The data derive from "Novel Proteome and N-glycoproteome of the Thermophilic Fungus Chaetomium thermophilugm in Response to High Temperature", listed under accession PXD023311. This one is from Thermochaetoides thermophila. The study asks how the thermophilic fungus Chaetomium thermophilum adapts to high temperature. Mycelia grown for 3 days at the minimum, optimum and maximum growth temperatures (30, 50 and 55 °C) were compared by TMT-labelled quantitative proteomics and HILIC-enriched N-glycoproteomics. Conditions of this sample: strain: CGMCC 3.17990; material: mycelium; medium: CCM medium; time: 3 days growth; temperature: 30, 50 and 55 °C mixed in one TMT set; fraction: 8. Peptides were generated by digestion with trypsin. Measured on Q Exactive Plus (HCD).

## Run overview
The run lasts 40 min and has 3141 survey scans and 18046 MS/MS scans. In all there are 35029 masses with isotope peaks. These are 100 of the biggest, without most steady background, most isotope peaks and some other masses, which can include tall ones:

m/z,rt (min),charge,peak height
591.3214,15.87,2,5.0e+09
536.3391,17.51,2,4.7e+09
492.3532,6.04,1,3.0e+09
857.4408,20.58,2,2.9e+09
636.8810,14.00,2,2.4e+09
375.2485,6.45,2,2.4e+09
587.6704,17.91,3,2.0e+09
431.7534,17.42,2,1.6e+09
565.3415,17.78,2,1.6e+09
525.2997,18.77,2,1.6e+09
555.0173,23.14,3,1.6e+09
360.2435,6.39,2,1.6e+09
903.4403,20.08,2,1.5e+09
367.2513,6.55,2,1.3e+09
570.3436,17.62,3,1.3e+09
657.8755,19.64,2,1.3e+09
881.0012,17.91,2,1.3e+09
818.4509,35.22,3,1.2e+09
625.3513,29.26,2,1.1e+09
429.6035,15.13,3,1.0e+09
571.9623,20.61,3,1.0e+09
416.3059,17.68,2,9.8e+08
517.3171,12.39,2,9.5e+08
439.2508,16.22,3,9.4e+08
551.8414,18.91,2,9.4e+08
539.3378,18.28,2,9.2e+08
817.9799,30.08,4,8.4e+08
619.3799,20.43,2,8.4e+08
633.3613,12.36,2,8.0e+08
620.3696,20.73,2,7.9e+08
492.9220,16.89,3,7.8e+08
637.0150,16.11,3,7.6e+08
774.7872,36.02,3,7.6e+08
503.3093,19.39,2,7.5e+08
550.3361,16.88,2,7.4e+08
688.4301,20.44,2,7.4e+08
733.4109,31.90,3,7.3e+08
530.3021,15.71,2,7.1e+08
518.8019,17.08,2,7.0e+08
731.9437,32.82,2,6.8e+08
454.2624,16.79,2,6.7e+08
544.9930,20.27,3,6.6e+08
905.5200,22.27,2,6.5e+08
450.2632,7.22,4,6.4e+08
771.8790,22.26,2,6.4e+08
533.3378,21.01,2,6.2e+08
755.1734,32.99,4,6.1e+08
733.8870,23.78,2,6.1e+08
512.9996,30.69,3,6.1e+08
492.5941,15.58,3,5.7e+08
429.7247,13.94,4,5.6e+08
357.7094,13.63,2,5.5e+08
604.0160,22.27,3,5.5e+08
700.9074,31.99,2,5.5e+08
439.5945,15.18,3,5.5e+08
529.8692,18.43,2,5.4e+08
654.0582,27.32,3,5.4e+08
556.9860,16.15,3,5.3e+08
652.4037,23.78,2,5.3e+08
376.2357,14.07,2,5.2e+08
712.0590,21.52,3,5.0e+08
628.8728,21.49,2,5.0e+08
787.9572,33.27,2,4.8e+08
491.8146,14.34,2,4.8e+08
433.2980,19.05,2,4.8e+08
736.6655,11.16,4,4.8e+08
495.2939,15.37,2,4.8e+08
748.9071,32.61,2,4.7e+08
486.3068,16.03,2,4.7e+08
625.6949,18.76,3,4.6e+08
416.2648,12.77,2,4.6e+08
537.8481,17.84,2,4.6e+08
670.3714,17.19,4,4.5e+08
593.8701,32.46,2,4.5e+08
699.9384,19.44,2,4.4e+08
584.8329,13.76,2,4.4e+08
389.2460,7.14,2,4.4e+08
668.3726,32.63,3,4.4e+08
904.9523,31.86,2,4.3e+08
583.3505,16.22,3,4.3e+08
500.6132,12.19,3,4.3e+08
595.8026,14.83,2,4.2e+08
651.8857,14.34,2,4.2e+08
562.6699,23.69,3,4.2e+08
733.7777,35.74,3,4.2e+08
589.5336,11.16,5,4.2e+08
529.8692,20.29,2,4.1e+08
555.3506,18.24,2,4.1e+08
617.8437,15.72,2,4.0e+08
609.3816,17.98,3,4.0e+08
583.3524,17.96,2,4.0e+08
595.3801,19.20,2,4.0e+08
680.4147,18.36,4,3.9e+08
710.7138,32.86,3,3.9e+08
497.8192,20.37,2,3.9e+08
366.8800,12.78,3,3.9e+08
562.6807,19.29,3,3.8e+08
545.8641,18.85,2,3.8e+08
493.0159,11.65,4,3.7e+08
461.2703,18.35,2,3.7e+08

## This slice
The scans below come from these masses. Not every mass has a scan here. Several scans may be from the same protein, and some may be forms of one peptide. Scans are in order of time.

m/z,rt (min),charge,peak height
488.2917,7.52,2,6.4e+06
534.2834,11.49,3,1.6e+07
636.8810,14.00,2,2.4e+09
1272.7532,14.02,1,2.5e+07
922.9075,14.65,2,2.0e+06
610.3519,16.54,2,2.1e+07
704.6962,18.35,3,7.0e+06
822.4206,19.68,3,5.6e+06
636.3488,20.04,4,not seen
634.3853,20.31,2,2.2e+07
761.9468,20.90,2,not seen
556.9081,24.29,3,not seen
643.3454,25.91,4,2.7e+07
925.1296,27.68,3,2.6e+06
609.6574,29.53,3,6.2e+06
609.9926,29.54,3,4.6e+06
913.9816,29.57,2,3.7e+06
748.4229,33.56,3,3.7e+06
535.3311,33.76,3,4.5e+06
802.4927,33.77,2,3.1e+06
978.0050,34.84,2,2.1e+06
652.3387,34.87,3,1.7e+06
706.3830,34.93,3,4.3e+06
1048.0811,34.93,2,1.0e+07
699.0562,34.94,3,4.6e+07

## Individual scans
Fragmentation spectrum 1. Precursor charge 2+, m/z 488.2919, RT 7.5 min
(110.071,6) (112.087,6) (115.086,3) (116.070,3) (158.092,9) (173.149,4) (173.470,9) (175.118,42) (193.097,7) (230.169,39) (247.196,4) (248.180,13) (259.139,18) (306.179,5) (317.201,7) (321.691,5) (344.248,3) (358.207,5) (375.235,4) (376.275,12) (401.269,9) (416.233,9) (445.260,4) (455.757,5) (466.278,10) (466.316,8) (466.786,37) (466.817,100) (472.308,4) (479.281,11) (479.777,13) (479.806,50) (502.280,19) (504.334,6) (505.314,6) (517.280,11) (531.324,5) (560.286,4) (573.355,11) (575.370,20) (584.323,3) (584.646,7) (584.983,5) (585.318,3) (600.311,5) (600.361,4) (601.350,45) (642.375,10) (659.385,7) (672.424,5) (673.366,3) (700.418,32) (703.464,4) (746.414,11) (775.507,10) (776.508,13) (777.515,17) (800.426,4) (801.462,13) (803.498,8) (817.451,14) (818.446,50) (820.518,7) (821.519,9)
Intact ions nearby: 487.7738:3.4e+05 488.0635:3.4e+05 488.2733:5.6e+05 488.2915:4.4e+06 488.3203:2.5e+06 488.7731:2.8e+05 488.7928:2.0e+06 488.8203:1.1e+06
Annotation: 175.12 y1 +R, 375.24 y3 +VT, 531.32 y5 +GV, 659.39 y6 +Q, 317.20 b1 +(+229.16)-S, 445.26 b2 +Q, 502.28 b3 +G, 601.35 b4 +V, 700.42 b5 +V, 801.46 b6 +T, 158.09 y1-NH3, 259.14 y2-NH3, 358.21 y3-NH3, 584.32 b4-NH3, 573.36 a4, 672.42 a5, 479.28 p-H2O²⁺, 479.78 p-NH3²⁺, 112.09 R-NH3 immonium, 230.17 intact tag
ID: (+229.16)-SQGVVTR, confident, 99%

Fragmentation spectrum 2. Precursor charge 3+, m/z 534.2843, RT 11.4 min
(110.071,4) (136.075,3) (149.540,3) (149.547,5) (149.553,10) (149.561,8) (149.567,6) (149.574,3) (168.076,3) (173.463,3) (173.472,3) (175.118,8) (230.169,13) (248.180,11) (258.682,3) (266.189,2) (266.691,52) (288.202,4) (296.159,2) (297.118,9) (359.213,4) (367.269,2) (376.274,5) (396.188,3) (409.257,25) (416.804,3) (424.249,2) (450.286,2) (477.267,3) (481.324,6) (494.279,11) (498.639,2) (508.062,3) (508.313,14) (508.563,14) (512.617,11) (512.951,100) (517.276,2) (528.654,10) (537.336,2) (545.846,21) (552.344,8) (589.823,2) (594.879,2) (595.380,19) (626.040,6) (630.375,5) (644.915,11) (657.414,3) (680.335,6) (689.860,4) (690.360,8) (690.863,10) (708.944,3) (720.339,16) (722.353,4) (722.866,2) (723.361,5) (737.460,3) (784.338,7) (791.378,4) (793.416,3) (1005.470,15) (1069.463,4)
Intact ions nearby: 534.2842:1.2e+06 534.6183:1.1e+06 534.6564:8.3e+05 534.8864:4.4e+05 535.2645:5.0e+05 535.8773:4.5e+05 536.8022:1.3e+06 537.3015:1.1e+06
Annotation: 175.12 y1 +R, 266.69 y2²⁺ +K(+229.16), 409.26 y5²⁺ +AVD, 359.21 b1 +(+229.16)-E, 784.34 b4 +YM(+15.99)D, 1069.46 b7 +AVD, 630.38 y3-NH3, 720.34 b4-CH4SO, 791.38 b5-CH4SO, 1005.47 b7-CH4SO, 494.28 a2, 512.95 p-CH4SO³⁺, 136.08 Y immonium, 230.17 intact tag
ID: (+229.16)-EYM(+15.99)DAVDK(+229.16)R, probable, 95%

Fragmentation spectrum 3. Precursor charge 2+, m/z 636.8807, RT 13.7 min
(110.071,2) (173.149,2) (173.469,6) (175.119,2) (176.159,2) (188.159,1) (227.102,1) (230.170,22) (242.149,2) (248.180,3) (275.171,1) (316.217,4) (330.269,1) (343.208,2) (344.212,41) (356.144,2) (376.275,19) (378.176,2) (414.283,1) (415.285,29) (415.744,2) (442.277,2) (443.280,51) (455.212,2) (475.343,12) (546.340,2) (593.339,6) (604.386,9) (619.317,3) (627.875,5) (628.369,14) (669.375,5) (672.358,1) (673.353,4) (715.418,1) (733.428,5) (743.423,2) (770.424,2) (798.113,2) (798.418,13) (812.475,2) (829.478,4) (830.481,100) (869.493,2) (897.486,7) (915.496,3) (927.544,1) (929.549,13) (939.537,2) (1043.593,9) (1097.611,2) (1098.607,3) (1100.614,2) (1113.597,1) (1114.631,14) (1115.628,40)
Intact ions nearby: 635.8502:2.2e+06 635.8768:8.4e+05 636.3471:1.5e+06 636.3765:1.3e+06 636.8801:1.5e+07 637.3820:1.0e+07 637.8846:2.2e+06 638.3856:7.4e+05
Annotation: 376.28 y1 +K(+229.16), 475.34 y2 +V, 604.39 y3 +E, 733.43 y4 +E, 830.48 y5 +P, 415.74 y5²⁺, 929.55 y6 +V, 344.21 b1 +(+229.16)-N, 443.28 b2 +V, 669.38 b4 +PE, 798.42 b5 +E, 897.49 b6 +V, 715.42 y4-H2O, 812.48 y5-H2O, 316.22 a1, 415.29 a2, 770.42 a5, 869.49 a6, 627.88 p-H2O²⁺, 628.37 p-NH3²⁺, 227.10 internal-PE, 356.14 internal-PEE, 455.21 internal-VPEE, 230.17 intact tag
ID: (+229.16)-NVPEEVK(+229.16), confident, 99%

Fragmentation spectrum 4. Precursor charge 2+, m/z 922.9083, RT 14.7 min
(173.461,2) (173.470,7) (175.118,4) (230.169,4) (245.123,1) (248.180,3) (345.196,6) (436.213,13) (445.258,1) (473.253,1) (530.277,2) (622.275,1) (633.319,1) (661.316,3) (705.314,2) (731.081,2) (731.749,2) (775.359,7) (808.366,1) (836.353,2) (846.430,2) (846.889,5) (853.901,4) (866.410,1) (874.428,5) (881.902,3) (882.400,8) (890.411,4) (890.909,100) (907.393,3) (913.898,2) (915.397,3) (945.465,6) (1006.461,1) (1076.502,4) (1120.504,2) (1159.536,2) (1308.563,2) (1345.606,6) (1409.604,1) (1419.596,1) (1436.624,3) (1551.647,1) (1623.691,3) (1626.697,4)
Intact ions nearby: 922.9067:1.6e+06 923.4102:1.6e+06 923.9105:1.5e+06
Annotation: 175.12 y1 +R, 436.21 y4 +SSS, 622.28 y6 +AD, 345.20 b1 +(+229.16)-D, 473.25 b2 +Q, 530.28 b3 +G, 661.32 b4 +M, 775.36 b5 +N, 874.43 b6 +V, 945.47 b7 +A, 1076.50 b8 +M, 1409.60 b11 +M(+15.99)AD, 245.12 y2-NH3, 705.31 y7-CH4SO, 836.35 y8-CH4SO, 907.39 y9-CH4SO, 1006.46 y10-CH4SO, 1120.50 y11-CH4SO, 1308.56 y13-CH4SO, 1436.62 y14-CH4SO, 1159.54 b9-CH4SO, 1345.61 b11-CH4SO, 445.26 a2, 633.32 a4, 846.43 a6, 890.91 p-CH4SO²⁺, 913.90 p-H2O²⁺, 230.17 intact tag
ID: (+229.16)-DQGMNVAMM(+15.99)ADSSSR, probable, 95%

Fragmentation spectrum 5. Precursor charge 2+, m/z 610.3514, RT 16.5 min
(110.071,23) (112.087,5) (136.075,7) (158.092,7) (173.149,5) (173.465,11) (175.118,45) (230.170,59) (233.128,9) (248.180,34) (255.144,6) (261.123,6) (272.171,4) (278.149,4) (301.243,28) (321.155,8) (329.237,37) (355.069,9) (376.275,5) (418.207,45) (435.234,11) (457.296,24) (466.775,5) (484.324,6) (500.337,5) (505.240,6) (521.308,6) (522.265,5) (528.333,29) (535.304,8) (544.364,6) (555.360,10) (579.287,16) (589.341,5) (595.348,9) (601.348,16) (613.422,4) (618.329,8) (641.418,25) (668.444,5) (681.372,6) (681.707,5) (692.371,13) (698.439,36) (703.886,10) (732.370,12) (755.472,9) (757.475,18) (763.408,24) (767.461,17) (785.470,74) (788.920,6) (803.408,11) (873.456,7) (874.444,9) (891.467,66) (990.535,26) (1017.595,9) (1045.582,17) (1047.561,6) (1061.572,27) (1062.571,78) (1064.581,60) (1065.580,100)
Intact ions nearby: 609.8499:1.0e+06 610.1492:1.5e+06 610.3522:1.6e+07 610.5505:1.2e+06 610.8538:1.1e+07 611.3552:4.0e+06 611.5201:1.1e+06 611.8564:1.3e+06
Annotation: 175.12 y1 +R, 435.23 y3 +PY, 522.27 y4 +S, 579.29 y5 +G, 692.37 y6 +L, 763.41 y7 +A, 891.47 y8 +Q, 329.24 b1 +(+229.16)-V, 457.30 b2 +Q, 528.33 b3 +A, 641.42 b4 +L, 698.44 b5 +G, 785.47 b6 +S, 1045.58 b8 +PY, 158.09 y1-NH3, 321.16 y2-NH3, 418.21 y3-NH3, 505.24 y4-NH3, 873.46 y8-H2O, 874.44 y8-NH3, 767.46 b6-H2O, 301.24 a1, 500.34 a3, 613.42 a4, 757.48 a6, 1017.60 a8, 601.35 p-H2O²⁺, 233.13 internal-PY-CO, 261.12 internal-PY, 112.09 R-NH3 immonium, 136.08 Y immonium, 230.17 intact tag
ID: (+229.16)-VQALGSPYR, confident, 99%

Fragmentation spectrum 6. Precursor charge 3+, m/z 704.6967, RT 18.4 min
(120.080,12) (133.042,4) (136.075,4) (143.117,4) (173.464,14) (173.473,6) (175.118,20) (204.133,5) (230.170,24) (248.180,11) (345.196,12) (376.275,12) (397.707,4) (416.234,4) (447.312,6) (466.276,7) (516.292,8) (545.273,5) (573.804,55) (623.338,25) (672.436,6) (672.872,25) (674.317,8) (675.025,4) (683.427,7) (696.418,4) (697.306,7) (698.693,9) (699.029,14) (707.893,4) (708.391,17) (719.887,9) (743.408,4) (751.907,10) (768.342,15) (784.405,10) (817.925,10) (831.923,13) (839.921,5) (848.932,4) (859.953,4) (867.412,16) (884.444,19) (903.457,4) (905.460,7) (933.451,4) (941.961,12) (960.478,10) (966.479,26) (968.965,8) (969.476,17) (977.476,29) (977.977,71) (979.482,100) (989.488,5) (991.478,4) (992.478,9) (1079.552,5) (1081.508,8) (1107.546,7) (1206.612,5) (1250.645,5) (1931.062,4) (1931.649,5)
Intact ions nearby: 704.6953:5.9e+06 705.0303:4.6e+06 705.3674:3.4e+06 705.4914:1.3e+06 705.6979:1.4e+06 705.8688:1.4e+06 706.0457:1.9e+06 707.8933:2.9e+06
Annotation: 175.12 y1 +R, 697.31 y5, 768.34 y6 +A, 867.41 y7 +V, 966.48 y8 +V, 1081.51 y9 +D, 719.89 y10²⁺ +K(+229.16), 784.41 y11²⁺ +E, 848.93 y12²⁺ +E, 884.44 y13²⁺ +A, 345.20 b1 +(+229.16)-D, 416.23 b2 +A, 545.27 b3 +E, 674.32 b4 +E, 516.29 b5²⁺ +K(+229.16), 573.80 b6²⁺ +D, 623.34 b7²⁺ +V, 672.87 b8²⁺ +V, 708.39 b9²⁺ +A, 751.91 b10²⁺ +S, 831.92 b11²⁺ +C(+57.02), 905.46 b12²⁺ +F, 969.48 b13²⁺ +Q, 839.92 y12-H2O²⁺, 960.48 b13-H2O²⁺, 698.69 p-H2O³⁺, 120.08 F immonium, 133.04 C(cam) immonium, 230.17 intact tag, 699.03 p-H2O³⁺ iso1
ID: (+229.16)-DAEEK(+229.16)DVVASC(+57.02)FQR, confident, 99%

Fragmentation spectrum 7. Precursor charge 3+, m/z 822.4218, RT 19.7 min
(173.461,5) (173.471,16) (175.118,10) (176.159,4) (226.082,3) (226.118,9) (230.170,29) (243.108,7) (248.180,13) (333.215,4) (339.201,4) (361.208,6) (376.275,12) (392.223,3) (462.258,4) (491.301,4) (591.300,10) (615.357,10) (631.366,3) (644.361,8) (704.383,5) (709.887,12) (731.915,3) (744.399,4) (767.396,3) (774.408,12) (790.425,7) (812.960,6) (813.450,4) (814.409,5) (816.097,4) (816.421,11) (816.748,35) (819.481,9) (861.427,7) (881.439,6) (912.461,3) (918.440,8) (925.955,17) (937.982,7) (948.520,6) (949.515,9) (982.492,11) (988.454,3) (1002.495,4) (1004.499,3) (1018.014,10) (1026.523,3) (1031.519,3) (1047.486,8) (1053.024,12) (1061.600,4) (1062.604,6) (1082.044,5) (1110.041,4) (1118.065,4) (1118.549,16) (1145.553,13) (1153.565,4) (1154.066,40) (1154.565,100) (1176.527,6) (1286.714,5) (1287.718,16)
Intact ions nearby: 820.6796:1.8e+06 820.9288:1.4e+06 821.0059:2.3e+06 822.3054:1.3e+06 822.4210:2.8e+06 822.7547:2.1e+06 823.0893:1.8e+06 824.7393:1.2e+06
Annotation: no assignments
ID: no peptide assigned

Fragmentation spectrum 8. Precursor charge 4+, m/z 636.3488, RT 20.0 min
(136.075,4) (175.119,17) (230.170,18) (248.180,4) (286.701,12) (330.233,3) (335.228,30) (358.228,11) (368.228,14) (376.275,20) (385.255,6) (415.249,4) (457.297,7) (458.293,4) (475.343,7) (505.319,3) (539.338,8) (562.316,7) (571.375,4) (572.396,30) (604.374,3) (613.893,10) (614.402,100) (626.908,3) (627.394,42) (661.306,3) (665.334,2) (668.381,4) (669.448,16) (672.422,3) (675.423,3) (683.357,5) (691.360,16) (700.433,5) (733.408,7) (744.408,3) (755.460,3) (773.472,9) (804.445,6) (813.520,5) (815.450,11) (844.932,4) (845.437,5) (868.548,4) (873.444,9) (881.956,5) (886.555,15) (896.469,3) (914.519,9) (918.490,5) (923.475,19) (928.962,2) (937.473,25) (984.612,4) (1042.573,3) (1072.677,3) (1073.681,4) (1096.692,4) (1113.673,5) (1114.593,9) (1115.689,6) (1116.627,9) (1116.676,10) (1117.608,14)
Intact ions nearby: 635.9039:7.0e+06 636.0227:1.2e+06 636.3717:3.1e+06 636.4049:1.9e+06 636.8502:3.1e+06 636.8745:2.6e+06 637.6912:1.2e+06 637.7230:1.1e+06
Annotation: 376.28 y1 +K(+229.16), 475.34 y2 +V, 572.40 y3 +P, 286.70 y3²⁺, 669.45 y4 +P, 335.23 y4²⁺, 415.25 b2 +(+229.16)-AN, 562.32 b3 +F, 691.36 b4 +E, 804.45 b5 +L, 918.49 b6 +N, 683.36 b9²⁺ +YQR, 844.93 b12²⁺ +PPE, 873.44 b13²⁺ +G, 937.47 b14²⁺ +Q, 928.96 b14-NH3²⁺, 136.08 Y immonium, 230.17 intact tag, 845.44 b12²⁺ iso1
ID: (+229.16)-ANFELNYQRPPEGQPPVK(+229.16), confident, 99%

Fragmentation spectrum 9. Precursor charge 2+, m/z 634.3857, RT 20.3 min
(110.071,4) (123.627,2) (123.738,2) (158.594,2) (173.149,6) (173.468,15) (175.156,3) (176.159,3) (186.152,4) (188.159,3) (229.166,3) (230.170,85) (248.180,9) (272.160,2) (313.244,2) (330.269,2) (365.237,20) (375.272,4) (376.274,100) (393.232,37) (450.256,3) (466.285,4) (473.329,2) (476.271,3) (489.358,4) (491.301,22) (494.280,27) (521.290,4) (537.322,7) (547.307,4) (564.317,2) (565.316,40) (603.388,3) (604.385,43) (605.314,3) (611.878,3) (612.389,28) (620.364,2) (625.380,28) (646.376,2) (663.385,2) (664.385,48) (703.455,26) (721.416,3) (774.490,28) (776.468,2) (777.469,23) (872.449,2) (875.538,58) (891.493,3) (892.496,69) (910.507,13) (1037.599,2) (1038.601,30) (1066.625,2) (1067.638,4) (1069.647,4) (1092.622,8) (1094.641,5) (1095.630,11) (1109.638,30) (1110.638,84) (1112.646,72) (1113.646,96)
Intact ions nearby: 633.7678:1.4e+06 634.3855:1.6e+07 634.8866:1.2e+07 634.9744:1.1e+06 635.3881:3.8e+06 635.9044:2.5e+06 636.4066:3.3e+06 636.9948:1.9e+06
Annotation: 376.27 y1 +K(+229.16), 491.30 y2 +D, 604.39 y3 +L, 703.46 y4 +V, 774.49 y5 +A, 875.54 y6 +T, 393.23 b1 +(+229.16)-Y, 494.28 b2 +T, 565.32 b3 +A, 664.39 b4 +V, 777.47 b5 +L, 892.50 b6 +D, 476.27 b2-H2O, 547.31 b3-H2O, 646.38 b4-H2O, 365.24 a1, 466.29 a2, 537.32 a3, 625.38 p-H2O²⁺, 272.16 internal-TAV, 230.17 intact tag
ID: (+229.16)-YTAVLDK(+229.16), confident, 99%

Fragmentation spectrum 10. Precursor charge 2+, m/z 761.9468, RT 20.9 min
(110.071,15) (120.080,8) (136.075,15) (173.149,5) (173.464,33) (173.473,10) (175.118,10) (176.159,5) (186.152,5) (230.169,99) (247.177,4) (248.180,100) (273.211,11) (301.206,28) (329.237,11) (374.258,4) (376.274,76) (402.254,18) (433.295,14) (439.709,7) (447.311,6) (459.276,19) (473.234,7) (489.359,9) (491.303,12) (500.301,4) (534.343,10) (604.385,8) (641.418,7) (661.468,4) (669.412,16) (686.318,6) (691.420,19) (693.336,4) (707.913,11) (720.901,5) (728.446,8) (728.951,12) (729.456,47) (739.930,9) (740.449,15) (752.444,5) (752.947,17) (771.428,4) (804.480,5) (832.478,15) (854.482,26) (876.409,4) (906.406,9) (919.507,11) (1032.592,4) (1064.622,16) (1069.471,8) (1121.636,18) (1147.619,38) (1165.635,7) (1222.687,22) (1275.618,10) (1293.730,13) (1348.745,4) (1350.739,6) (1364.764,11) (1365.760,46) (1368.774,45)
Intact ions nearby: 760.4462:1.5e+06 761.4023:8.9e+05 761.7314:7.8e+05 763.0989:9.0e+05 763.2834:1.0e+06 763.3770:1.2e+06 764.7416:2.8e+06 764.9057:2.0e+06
Annotation: 376.27 y1 +K(+229.16), 491.30 y2 +D, 604.39 y3 +I, 691.42 y4 +S, 854.48 y5 +Y, 1064.62 y7 +PI, 1121.64 y8 +G, 1222.69 y9 +T, 301.21 b1 +(+229.16)-A, 402.25 b2 +T, 459.28 b3 +G, 669.41 b5 +PI, 832.48 b6 +Y, 919.51 b7 +S, 1032.59 b8 +I, 1147.62 b9 +D, 273.21 a1, 374.26 a2, 641.42 a5, 804.48 a6, 752.95 p-H2O²⁺, 136.08 Y immonium, 230.17 intact tag
ID: (+229.16)-ATGPIYSIDK(+229.16), confident, 99%

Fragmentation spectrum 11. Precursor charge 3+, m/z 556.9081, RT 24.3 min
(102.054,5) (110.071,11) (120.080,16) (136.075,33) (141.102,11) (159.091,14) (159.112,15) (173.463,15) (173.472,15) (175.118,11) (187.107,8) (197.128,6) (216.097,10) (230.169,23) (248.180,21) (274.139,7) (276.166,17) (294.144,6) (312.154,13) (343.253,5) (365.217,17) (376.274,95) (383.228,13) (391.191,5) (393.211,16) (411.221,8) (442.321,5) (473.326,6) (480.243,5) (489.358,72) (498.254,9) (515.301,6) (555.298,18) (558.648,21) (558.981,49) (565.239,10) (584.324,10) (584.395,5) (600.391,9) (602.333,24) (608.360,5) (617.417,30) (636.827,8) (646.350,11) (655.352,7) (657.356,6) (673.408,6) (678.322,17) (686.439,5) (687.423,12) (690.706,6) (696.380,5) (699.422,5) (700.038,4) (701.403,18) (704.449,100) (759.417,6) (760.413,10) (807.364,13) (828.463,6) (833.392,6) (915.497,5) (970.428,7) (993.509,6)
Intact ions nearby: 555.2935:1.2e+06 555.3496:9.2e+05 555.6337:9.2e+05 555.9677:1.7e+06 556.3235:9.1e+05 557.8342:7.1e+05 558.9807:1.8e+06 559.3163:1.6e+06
Annotation: no assignments
ID: no confident match

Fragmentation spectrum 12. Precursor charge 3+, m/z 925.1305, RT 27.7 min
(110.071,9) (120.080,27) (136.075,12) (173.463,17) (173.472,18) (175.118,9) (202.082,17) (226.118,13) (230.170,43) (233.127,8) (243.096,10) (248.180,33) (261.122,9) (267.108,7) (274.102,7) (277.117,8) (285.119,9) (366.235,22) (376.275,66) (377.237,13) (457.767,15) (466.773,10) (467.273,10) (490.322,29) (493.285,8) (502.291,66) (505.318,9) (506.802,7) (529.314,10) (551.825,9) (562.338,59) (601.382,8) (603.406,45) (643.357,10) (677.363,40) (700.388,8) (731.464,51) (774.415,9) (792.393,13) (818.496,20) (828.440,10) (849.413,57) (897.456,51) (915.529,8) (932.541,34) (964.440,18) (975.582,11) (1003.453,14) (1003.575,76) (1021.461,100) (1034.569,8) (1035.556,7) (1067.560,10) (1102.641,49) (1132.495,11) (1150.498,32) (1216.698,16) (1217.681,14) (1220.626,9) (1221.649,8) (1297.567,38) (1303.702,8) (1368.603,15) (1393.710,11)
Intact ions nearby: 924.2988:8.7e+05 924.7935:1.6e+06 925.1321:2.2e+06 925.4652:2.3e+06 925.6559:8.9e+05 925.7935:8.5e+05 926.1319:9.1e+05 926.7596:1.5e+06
Annotation: 376.28 y1 +K(+229.16), 505.32 y2 +E, 562.34 y3 +G, 677.36 y4 +D, 792.39 y5 +D, 849.41 y6 +G, 964.44 y7 +D, 1021.46 y8 +G, 1150.50 y9 +E, 1297.57 y10 +F, 1368.60 y11 +A, 377.24 b1 +(+229.16)-F, 490.32 b2 +L, 603.41 b3 +I, 731.46 b4 +Q, 818.50 b5 +S, 932.54 b6 +N, 1003.58 b7 +A, 1102.64 b8 +V, 1216.70 b9 +N, 1003.45 y8-H2O, 1132.50 y9-H2O, 975.58 a7, 202.08 internal-SN, 277.12 internal-FE, 120.08 F immonium, 230.17 intact tag
ID: (+229.16)-FLIQSNAVNSTAFEGDGDDGEK(+229.16) isolated at M+1, confident, 99%

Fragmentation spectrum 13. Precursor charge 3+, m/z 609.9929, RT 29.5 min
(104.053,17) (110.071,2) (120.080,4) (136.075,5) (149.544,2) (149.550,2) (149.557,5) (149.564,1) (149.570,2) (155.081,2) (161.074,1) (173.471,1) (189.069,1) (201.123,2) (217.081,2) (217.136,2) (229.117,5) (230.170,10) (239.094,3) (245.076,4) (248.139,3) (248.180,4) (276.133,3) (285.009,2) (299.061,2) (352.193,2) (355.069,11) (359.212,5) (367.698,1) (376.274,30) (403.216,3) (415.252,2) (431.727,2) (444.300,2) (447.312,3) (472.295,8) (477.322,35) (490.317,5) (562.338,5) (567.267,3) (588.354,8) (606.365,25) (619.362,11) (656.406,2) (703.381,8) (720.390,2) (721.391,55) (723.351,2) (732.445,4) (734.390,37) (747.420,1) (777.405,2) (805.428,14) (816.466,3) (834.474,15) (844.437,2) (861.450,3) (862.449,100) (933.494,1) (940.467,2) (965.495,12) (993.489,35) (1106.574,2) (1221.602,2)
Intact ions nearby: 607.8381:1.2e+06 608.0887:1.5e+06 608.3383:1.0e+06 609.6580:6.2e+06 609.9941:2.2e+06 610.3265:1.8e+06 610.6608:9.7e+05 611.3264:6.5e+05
Annotation: 376.27 y1 +K(+229.16), 477.32 y2 +T, 606.37 y3 +E, 721.39 y4 +D, 834.47 y5 +L, 359.21 b1 +(+229.16)-E, 472.30 b2 +L, 619.36 b3 +F, 734.39 b4 +D, 805.43 b5 +A, 862.45 b6 +G, 993.49 b7 +M, 1106.57 b8 +L, 1221.60 b9 +D, 588.35 y3-H2O, 703.38 y4-H2O, 352.19 y4-H2O²⁺, 816.47 y5-H2O, 844.44 b6-H2O, 444.30 a2, 965.50 a7, 161.07 internal-GM-CO, 189.07 internal-GM, 201.12 internal-LD-CO, 217.08 internal-DE-CO, 229.12 internal-LD, 245.08 internal-DE, 104.05 M immonium, 120.08 F immonium, 230.17 intact tag
ID: (+229.16)-ELFDAGMLDETK(+229.16) isolated at M+1, confident, 99%

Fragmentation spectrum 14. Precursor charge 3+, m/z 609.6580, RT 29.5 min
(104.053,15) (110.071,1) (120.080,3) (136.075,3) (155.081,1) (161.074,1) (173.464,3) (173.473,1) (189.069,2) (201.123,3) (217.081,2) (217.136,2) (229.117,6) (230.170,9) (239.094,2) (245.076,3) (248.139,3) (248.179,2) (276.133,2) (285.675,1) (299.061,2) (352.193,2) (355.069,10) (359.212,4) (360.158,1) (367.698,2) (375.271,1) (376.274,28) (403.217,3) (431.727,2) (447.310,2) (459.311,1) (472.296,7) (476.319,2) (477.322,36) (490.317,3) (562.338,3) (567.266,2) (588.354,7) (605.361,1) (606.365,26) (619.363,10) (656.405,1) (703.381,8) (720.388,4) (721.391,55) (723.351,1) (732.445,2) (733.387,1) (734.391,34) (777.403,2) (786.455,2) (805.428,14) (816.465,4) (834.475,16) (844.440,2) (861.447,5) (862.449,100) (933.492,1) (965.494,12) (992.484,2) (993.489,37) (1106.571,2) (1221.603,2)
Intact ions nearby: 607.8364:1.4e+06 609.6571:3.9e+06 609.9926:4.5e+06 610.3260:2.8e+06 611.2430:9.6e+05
Annotation: 376.27 y1 +K(+229.16), 477.32 y2 +T, 606.37 y3 +E, 721.39 y4 +D, 834.48 y5 +L, 359.21 b1 +(+229.16)-E, 472.30 b2 +L, 619.36 b3 +F, 734.39 b4 +D, 805.43 b5 +A, 862.45 b6 +G, 993.49 b7 +M, 1106.57 b8 +L, 1221.60 b9 +D, 459.31 y2-H2O, 588.35 y3-H2O, 703.38 y4-H2O, 352.19 y4-H2O²⁺, 816.47 y5-H2O, 844.44 b6-H2O, 965.49 a7, 161.07 internal-GM-CO, 189.07 internal-GM, 201.12 internal-LD-CO, 217.08 internal-DE-CO, 229.12 internal-LD, 245.08 internal-DE, 360.16 internal-MLD, 104.05 M immonium, 120.08 F immonium, 230.17 intact tag
ID: (+229.16)-ELFDAGMLDETK(+229.16), confident, 99%

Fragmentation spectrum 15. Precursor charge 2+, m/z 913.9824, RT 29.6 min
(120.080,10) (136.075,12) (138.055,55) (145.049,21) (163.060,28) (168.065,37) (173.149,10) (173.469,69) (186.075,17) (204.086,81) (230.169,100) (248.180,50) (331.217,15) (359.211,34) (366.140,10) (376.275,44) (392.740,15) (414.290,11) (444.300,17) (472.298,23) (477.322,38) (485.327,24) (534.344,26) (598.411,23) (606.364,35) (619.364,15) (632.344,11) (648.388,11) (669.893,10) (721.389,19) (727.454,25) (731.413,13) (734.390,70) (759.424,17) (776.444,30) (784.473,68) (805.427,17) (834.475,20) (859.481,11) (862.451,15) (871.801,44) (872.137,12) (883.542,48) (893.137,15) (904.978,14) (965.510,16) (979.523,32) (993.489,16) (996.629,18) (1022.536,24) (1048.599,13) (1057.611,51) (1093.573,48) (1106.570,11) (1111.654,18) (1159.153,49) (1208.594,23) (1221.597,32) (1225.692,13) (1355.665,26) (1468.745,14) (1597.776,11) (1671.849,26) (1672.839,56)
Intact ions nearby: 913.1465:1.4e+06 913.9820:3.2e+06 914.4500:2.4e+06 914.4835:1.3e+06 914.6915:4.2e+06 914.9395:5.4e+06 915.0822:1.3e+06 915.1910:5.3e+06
The same neutral mass as scan 14, in a different charge state and at about the same time. Shared peaks include that scan's b7, b8, b9, y1, y2, y3, y4 and y5.
Annotation: 376.28 y1 +K(+229.16), 477.32 y2 +T, 606.36 y3 +E, 721.39 y4 +D, 834.48 y5 +L, 965.51 y6 +M, 1022.54 y7 +G, 1093.57 y8 +A, 1208.59 y9 +D, 1355.67 y10 +F, 1468.75 y11 +L, 359.21 b1 +(+229.16)-E, 472.30 b2 +L, 619.36 b3 +F, 734.39 b4 +D, 805.43 b5 +A, 862.45 b6 +G, 993.49 b7 +M, 1106.57 b8 +L, 1221.60 b9 +D, 331.22 a1, 444.30 a2, 904.98 p-H2O²⁺, 120.08 F immonium, 230.17 intact tag
ID: (+229.16)-ELFDAGMLDETK(+229.16), confident, 99%

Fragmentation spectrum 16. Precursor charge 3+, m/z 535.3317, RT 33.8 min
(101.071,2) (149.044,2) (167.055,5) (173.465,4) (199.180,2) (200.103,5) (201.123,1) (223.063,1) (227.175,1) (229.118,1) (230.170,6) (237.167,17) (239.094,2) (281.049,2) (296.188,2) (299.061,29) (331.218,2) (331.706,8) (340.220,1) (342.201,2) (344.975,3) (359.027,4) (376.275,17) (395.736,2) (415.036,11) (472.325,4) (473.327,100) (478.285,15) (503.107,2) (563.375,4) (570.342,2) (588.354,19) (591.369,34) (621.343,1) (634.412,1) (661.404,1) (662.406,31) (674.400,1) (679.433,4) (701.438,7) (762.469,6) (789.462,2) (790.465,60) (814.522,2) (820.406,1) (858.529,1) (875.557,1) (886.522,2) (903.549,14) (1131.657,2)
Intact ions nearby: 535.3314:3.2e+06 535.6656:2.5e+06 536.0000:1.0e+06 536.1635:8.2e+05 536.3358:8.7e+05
Annotation: 376.28 y1 +K(+229.16), 473.33 y2 +P, 237.17 y2²⁺, 588.35 y3 +D, 701.44 y4 +L, 814.52 y5 +L, 331.22 b1 +(+229.16)-T, 478.29 b2 +F, 591.37 b3 +I, 662.41 b4 +A, 790.47 b5 +Q, 903.55 b6 +L, 1131.66 b8 +LD, 570.34 y3-H2O, 886.52 b6-NH3, 563.38 a3, 634.41 a4, 762.47 a5, 875.56 a6, 199.18 internal-LL-CO, 200.10 internal-AQ, 201.12 internal-LD-CO, 227.18 internal-LL, 229.12 internal-LD, 342.20 internal-LLD, 101.07 Q immonium, 230.17 intact tag
ID: (+229.16)-TFIAQLLDPK(+229.16), confident, 99%

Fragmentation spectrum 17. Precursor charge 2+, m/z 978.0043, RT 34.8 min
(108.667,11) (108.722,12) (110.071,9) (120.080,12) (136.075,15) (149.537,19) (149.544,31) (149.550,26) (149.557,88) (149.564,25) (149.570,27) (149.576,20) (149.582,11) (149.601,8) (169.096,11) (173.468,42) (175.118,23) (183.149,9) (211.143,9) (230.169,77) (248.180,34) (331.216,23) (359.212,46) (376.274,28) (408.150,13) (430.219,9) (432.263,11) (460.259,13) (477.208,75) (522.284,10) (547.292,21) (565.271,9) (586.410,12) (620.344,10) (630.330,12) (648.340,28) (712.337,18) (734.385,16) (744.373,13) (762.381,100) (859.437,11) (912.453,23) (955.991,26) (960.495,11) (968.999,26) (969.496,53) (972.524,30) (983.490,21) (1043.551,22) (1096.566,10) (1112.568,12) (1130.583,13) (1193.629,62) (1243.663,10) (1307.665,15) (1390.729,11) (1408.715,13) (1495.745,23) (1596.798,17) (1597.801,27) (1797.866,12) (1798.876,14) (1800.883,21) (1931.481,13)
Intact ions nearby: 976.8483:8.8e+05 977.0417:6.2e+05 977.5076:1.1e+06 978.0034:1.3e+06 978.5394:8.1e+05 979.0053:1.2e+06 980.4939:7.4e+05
Annotation: 175.12 y1 +R, 565.27 y4 +AW(+31.99)T, 712.34 y5 +F, 912.45 y7 +SI, 983.49 y8 +A, 1096.57 y9 +I, 1193.63 y10 +P, 1307.67 y11 +N, 1408.72 y12 +T, 1495.75 y13 +S, 1596.80 y14 +T, 359.21 b1 +(+229.16)-E, 460.26 b2 +T, 547.29 b3 +S, 648.34 b4 +T, 762.38 b5 +N, 859.44 b6 +P, 972.52 b7 +I, 1043.55 b8 +A, 1130.58 b9 +S, 1243.66 b10 +I, 1390.73 b11 +F, 477.21 y3-NH3, 630.33 b4-H2O, 744.37 b5-H2O, 1112.57 b9-H2O, 331.22 a1, 432.26 a2, 620.34 a4, 734.39 a5, 969.00 p-H2O²⁺, 969.50 p-NH3²⁺, 183.15 internal-PI-CO, 211.14 internal-PI, 120.08 F immonium, 230.17 intact tag, 1597.80 y14 iso1
ID: (+229.16)-ETSTNPIASIFAW(+31.99)TR, probable, 85%

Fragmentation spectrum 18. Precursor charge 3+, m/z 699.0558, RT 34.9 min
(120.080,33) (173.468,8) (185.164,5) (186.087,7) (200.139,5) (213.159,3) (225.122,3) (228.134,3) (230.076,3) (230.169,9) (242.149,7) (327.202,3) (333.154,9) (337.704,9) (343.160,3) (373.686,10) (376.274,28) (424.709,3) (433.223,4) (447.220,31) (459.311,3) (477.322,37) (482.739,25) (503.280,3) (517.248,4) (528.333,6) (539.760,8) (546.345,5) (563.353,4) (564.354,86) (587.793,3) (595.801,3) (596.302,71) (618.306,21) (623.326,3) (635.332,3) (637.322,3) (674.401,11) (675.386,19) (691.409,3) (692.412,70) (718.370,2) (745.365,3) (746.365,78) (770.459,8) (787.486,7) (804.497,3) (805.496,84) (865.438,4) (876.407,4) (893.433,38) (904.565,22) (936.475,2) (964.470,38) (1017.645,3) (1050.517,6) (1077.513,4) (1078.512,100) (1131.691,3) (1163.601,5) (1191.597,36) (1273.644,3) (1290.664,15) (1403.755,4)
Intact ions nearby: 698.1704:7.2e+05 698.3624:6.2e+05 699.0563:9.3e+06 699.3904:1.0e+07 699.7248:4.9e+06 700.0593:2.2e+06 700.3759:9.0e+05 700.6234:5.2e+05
Annotation: 376.27 y1 +K(+229.16), 477.32 y2 +T, 564.35 y3 +S, 692.41 y4 +Q, 805.50 y5 +L, 904.57 y6 +V, 1017.65 y7 +L, 1131.69 y8 +N, 503.28 b2 +(+229.16)-SW, 618.31 b3 +D, 746.37 b4 +Q, 893.43 b5 +F, 964.47 b6 +A, 1078.51 b7 +N, 1191.60 b8 +L, 1290.66 b9 +V, 1403.76 b10 +L, 459.31 y2-H2O, 546.35 y3-H2O, 674.40 y4-H2O, 675.39 y4-NH3, 337.70 y4-H2O²⁺, 787.49 y5-H2O, 876.41 b5-NH3, 1273.64 b9-NH3, 718.37 a4, 865.44 a5, 936.48 a6, 1050.52 a7, 1163.60 a8, 185.16 internal-LV-CO, 186.09 internal-AN, 200.14 internal-NL-CO, 213.16 internal-LV, 228.13 internal-NL, 242.15 internal-LQ, 327.20 internal-NLV, 333.15 internal-FAN, 120.08 F immonium, 230.17 intact tag
ID: (+229.16)-SWDQFANLVLQSTK(+229.16), confident, 99%

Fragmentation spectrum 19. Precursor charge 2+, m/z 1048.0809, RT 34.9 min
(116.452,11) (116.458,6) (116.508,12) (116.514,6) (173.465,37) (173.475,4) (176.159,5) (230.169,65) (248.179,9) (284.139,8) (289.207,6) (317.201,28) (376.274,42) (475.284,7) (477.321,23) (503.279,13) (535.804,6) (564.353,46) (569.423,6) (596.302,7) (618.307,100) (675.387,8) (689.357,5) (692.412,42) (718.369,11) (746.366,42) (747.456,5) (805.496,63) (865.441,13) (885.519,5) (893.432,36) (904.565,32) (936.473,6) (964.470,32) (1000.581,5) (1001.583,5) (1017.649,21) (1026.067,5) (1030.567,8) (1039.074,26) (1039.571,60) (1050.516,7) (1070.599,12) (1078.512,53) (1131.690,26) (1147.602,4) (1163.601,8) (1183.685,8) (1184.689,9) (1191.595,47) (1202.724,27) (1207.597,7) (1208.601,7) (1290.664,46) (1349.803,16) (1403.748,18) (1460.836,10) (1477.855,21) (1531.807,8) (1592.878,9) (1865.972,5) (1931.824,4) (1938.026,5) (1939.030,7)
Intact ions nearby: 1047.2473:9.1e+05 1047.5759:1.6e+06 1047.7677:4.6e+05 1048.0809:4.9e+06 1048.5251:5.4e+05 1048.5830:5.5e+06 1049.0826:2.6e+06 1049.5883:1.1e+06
The same neutral mass as scan 18, at another charge and at about the same time. Recurring here: that scan's y1, y2, y3, y4, y5, y6, y7 and y8.
Annotation: 376.27 y1 +K(+229.16), 477.32 y2 +T, 564.35 y3 +S, 692.41 y4 +Q, 805.50 y5 +L, 904.57 y6 +V, 1017.65 y7 +L, 1131.69 y8 +N, 1202.72 y9 +A, 1349.80 y10 +F, 1477.86 y11 +Q, 1592.88 y12 +D, 317.20 b1 +(+229.16)-S, 503.28 b2 +W, 618.31 b3 +D, 746.37 b4 +Q, 893.43 b5 +F, 964.47 b6 +A, 1078.51 b7 +N, 1191.60 b8 +L, 1290.66 b9 +V, 1403.75 b10 +L, 1531.81 b11 +Q, 675.39 y4-NH3, 1460.84 y11-NH3, 289.21 a1, 475.28 a2, 718.37 a4, 865.44 a5, 936.47 a6, 1050.52 a7, 1163.60 a8, 1039.07 p-H2O²⁺, 1039.57 p-NH3²⁺, 230.17 intact tag
ID: (+229.16)-SWDQFANLVLQSTK(+229.16), confident, 99%

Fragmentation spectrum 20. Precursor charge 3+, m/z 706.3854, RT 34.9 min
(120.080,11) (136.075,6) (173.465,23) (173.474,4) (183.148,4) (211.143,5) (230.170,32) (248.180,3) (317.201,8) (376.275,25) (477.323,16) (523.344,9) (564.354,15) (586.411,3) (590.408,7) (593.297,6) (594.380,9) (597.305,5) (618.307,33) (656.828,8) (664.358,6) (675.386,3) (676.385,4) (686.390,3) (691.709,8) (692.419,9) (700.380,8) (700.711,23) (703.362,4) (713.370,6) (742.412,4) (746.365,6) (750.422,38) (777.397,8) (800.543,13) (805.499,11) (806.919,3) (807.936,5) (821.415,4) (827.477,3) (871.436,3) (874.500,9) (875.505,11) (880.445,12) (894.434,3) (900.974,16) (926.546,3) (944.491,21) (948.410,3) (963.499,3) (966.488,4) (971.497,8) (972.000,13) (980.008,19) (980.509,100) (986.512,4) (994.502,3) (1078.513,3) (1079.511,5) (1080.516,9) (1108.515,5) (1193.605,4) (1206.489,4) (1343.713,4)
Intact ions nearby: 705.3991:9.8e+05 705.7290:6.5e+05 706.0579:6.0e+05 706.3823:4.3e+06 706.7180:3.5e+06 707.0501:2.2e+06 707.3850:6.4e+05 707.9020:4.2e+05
Annotation: no assignments
ID: no reliable match

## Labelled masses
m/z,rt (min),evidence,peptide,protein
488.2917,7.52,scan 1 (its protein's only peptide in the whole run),(+229.16)-SQGVVTR,CLP1 (rests on one peptide)
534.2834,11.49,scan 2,(+229.16)-EYM(+15.99)DAVDK(+229.16)R,Isocitrate dehydrogenase [NADP] (G0S9K2)
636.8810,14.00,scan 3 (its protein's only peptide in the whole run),(+229.16)-NVPEEVK(+229.16),Putative gamma-glutamylcyclotransferase (G0S840) (rests on one peptide)
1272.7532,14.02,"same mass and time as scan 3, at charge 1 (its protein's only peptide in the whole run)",(+229.16)-NVPEEVK(+229.16),Putative gamma-glutamylcyclotransferase (G0S840) (rests on one peptide)
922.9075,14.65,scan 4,(+229.16)-DQGMNVAMM(+15.99)ADSSSR,V-type proton ATPase catalytic subunit A (G0S792)
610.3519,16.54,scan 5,(+229.16)-VQALGSPYR,V-type proton ATPase catalytic subunit A (G0S792)
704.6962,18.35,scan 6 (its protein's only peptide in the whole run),(+229.16)-DAEEK(+229.16)DVVASC(+57.02)FQR,Uncharacterized protein (G0S987) (rests on one peptide)
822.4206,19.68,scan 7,unknown,-
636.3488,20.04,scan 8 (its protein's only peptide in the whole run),(+229.16)-ANFELNYQRPPEGQPPVK(+229.16),General negative regulator of transcription subunit 1 (G0SAL9) (rests on one peptide)
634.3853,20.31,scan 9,(+229.16)-YTAVLDK(+229.16),V-type proton ATPase catalytic subunit A (G0S792)
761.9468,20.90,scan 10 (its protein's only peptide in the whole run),(+229.16)-ATGPIYSIDK(+229.16),Uncharacterized protein (G0RY93) (rests on one peptide)
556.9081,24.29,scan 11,unknown,-
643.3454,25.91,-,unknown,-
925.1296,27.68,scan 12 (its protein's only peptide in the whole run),(+229.16)-FLIQSNAVNSTAFEGDGDDGEK(+229.16) isolated at M+1,Calcium-transporting ATPase (G0SBD2) (rests on one peptide)
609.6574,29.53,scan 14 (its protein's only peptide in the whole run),(+229.16)-ELFDAGMLDETK(+229.16),Ornithine cyclodeaminase-like protein (G0SAJ7) (rests on one peptide)
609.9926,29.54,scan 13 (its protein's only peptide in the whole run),(+229.16)-ELFDAGMLDETK(+229.16) isolated at M+1,Ornithine cyclodeaminase-like protein (G0SAJ7) (rests on one peptide)
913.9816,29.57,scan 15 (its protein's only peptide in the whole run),(+229.16)-ELFDAGMLDETK(+229.16),Ornithine cyclodeaminase-like protein (G0SAJ7) (rests on one peptide)
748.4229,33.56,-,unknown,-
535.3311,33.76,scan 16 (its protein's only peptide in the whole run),(+229.16)-TFIAQLLDPK(+229.16),TATA-binding protein-associated factor mot1 (G0S6C0) (rests on one peptide)
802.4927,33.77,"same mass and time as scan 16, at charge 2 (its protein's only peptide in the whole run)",(+229.16)-TFIAQLLDPK(+229.16),TATA-binding protein-associated factor mot1 (G0S6C0) (rests on one peptide)
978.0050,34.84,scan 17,(+229.16)-ETSTNPIASIFAW(+31.99)TR,Isocitrate dehydrogenase [NADP] (G0S9K2)
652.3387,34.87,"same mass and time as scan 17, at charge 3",(+229.16)-ETSTNPIASIFAW(+31.99)TR,Isocitrate dehydrogenase [NADP] (G0S9K2)
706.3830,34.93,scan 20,unknown,-
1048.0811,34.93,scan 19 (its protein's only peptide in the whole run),(+229.16)-SWDQFANLVLQSTK(+229.16),LSM1 (rests on one peptide)
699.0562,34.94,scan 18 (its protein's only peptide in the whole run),(+229.16)-SWDQFANLVLQSTK(+229.16),LSM1 (rests on one peptide)

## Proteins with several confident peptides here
- Scans 2 and 17: 2 peptides of Isocitrate dehydrogenase [NADP] (CTHT_0046180, G0S9K2, Chaetomium thermophilum). These scans cover residues 392-406 and 462-470 of its 482 residues.
- Scans 4, 5 and 9: 3 peptides of V-type proton ATPase catalytic subunit A (CTHT_0027860, G0S792, Chaetomium thermophilum). These scans cover residues 537-551, 590-598 and 655-661 of its 809 residues.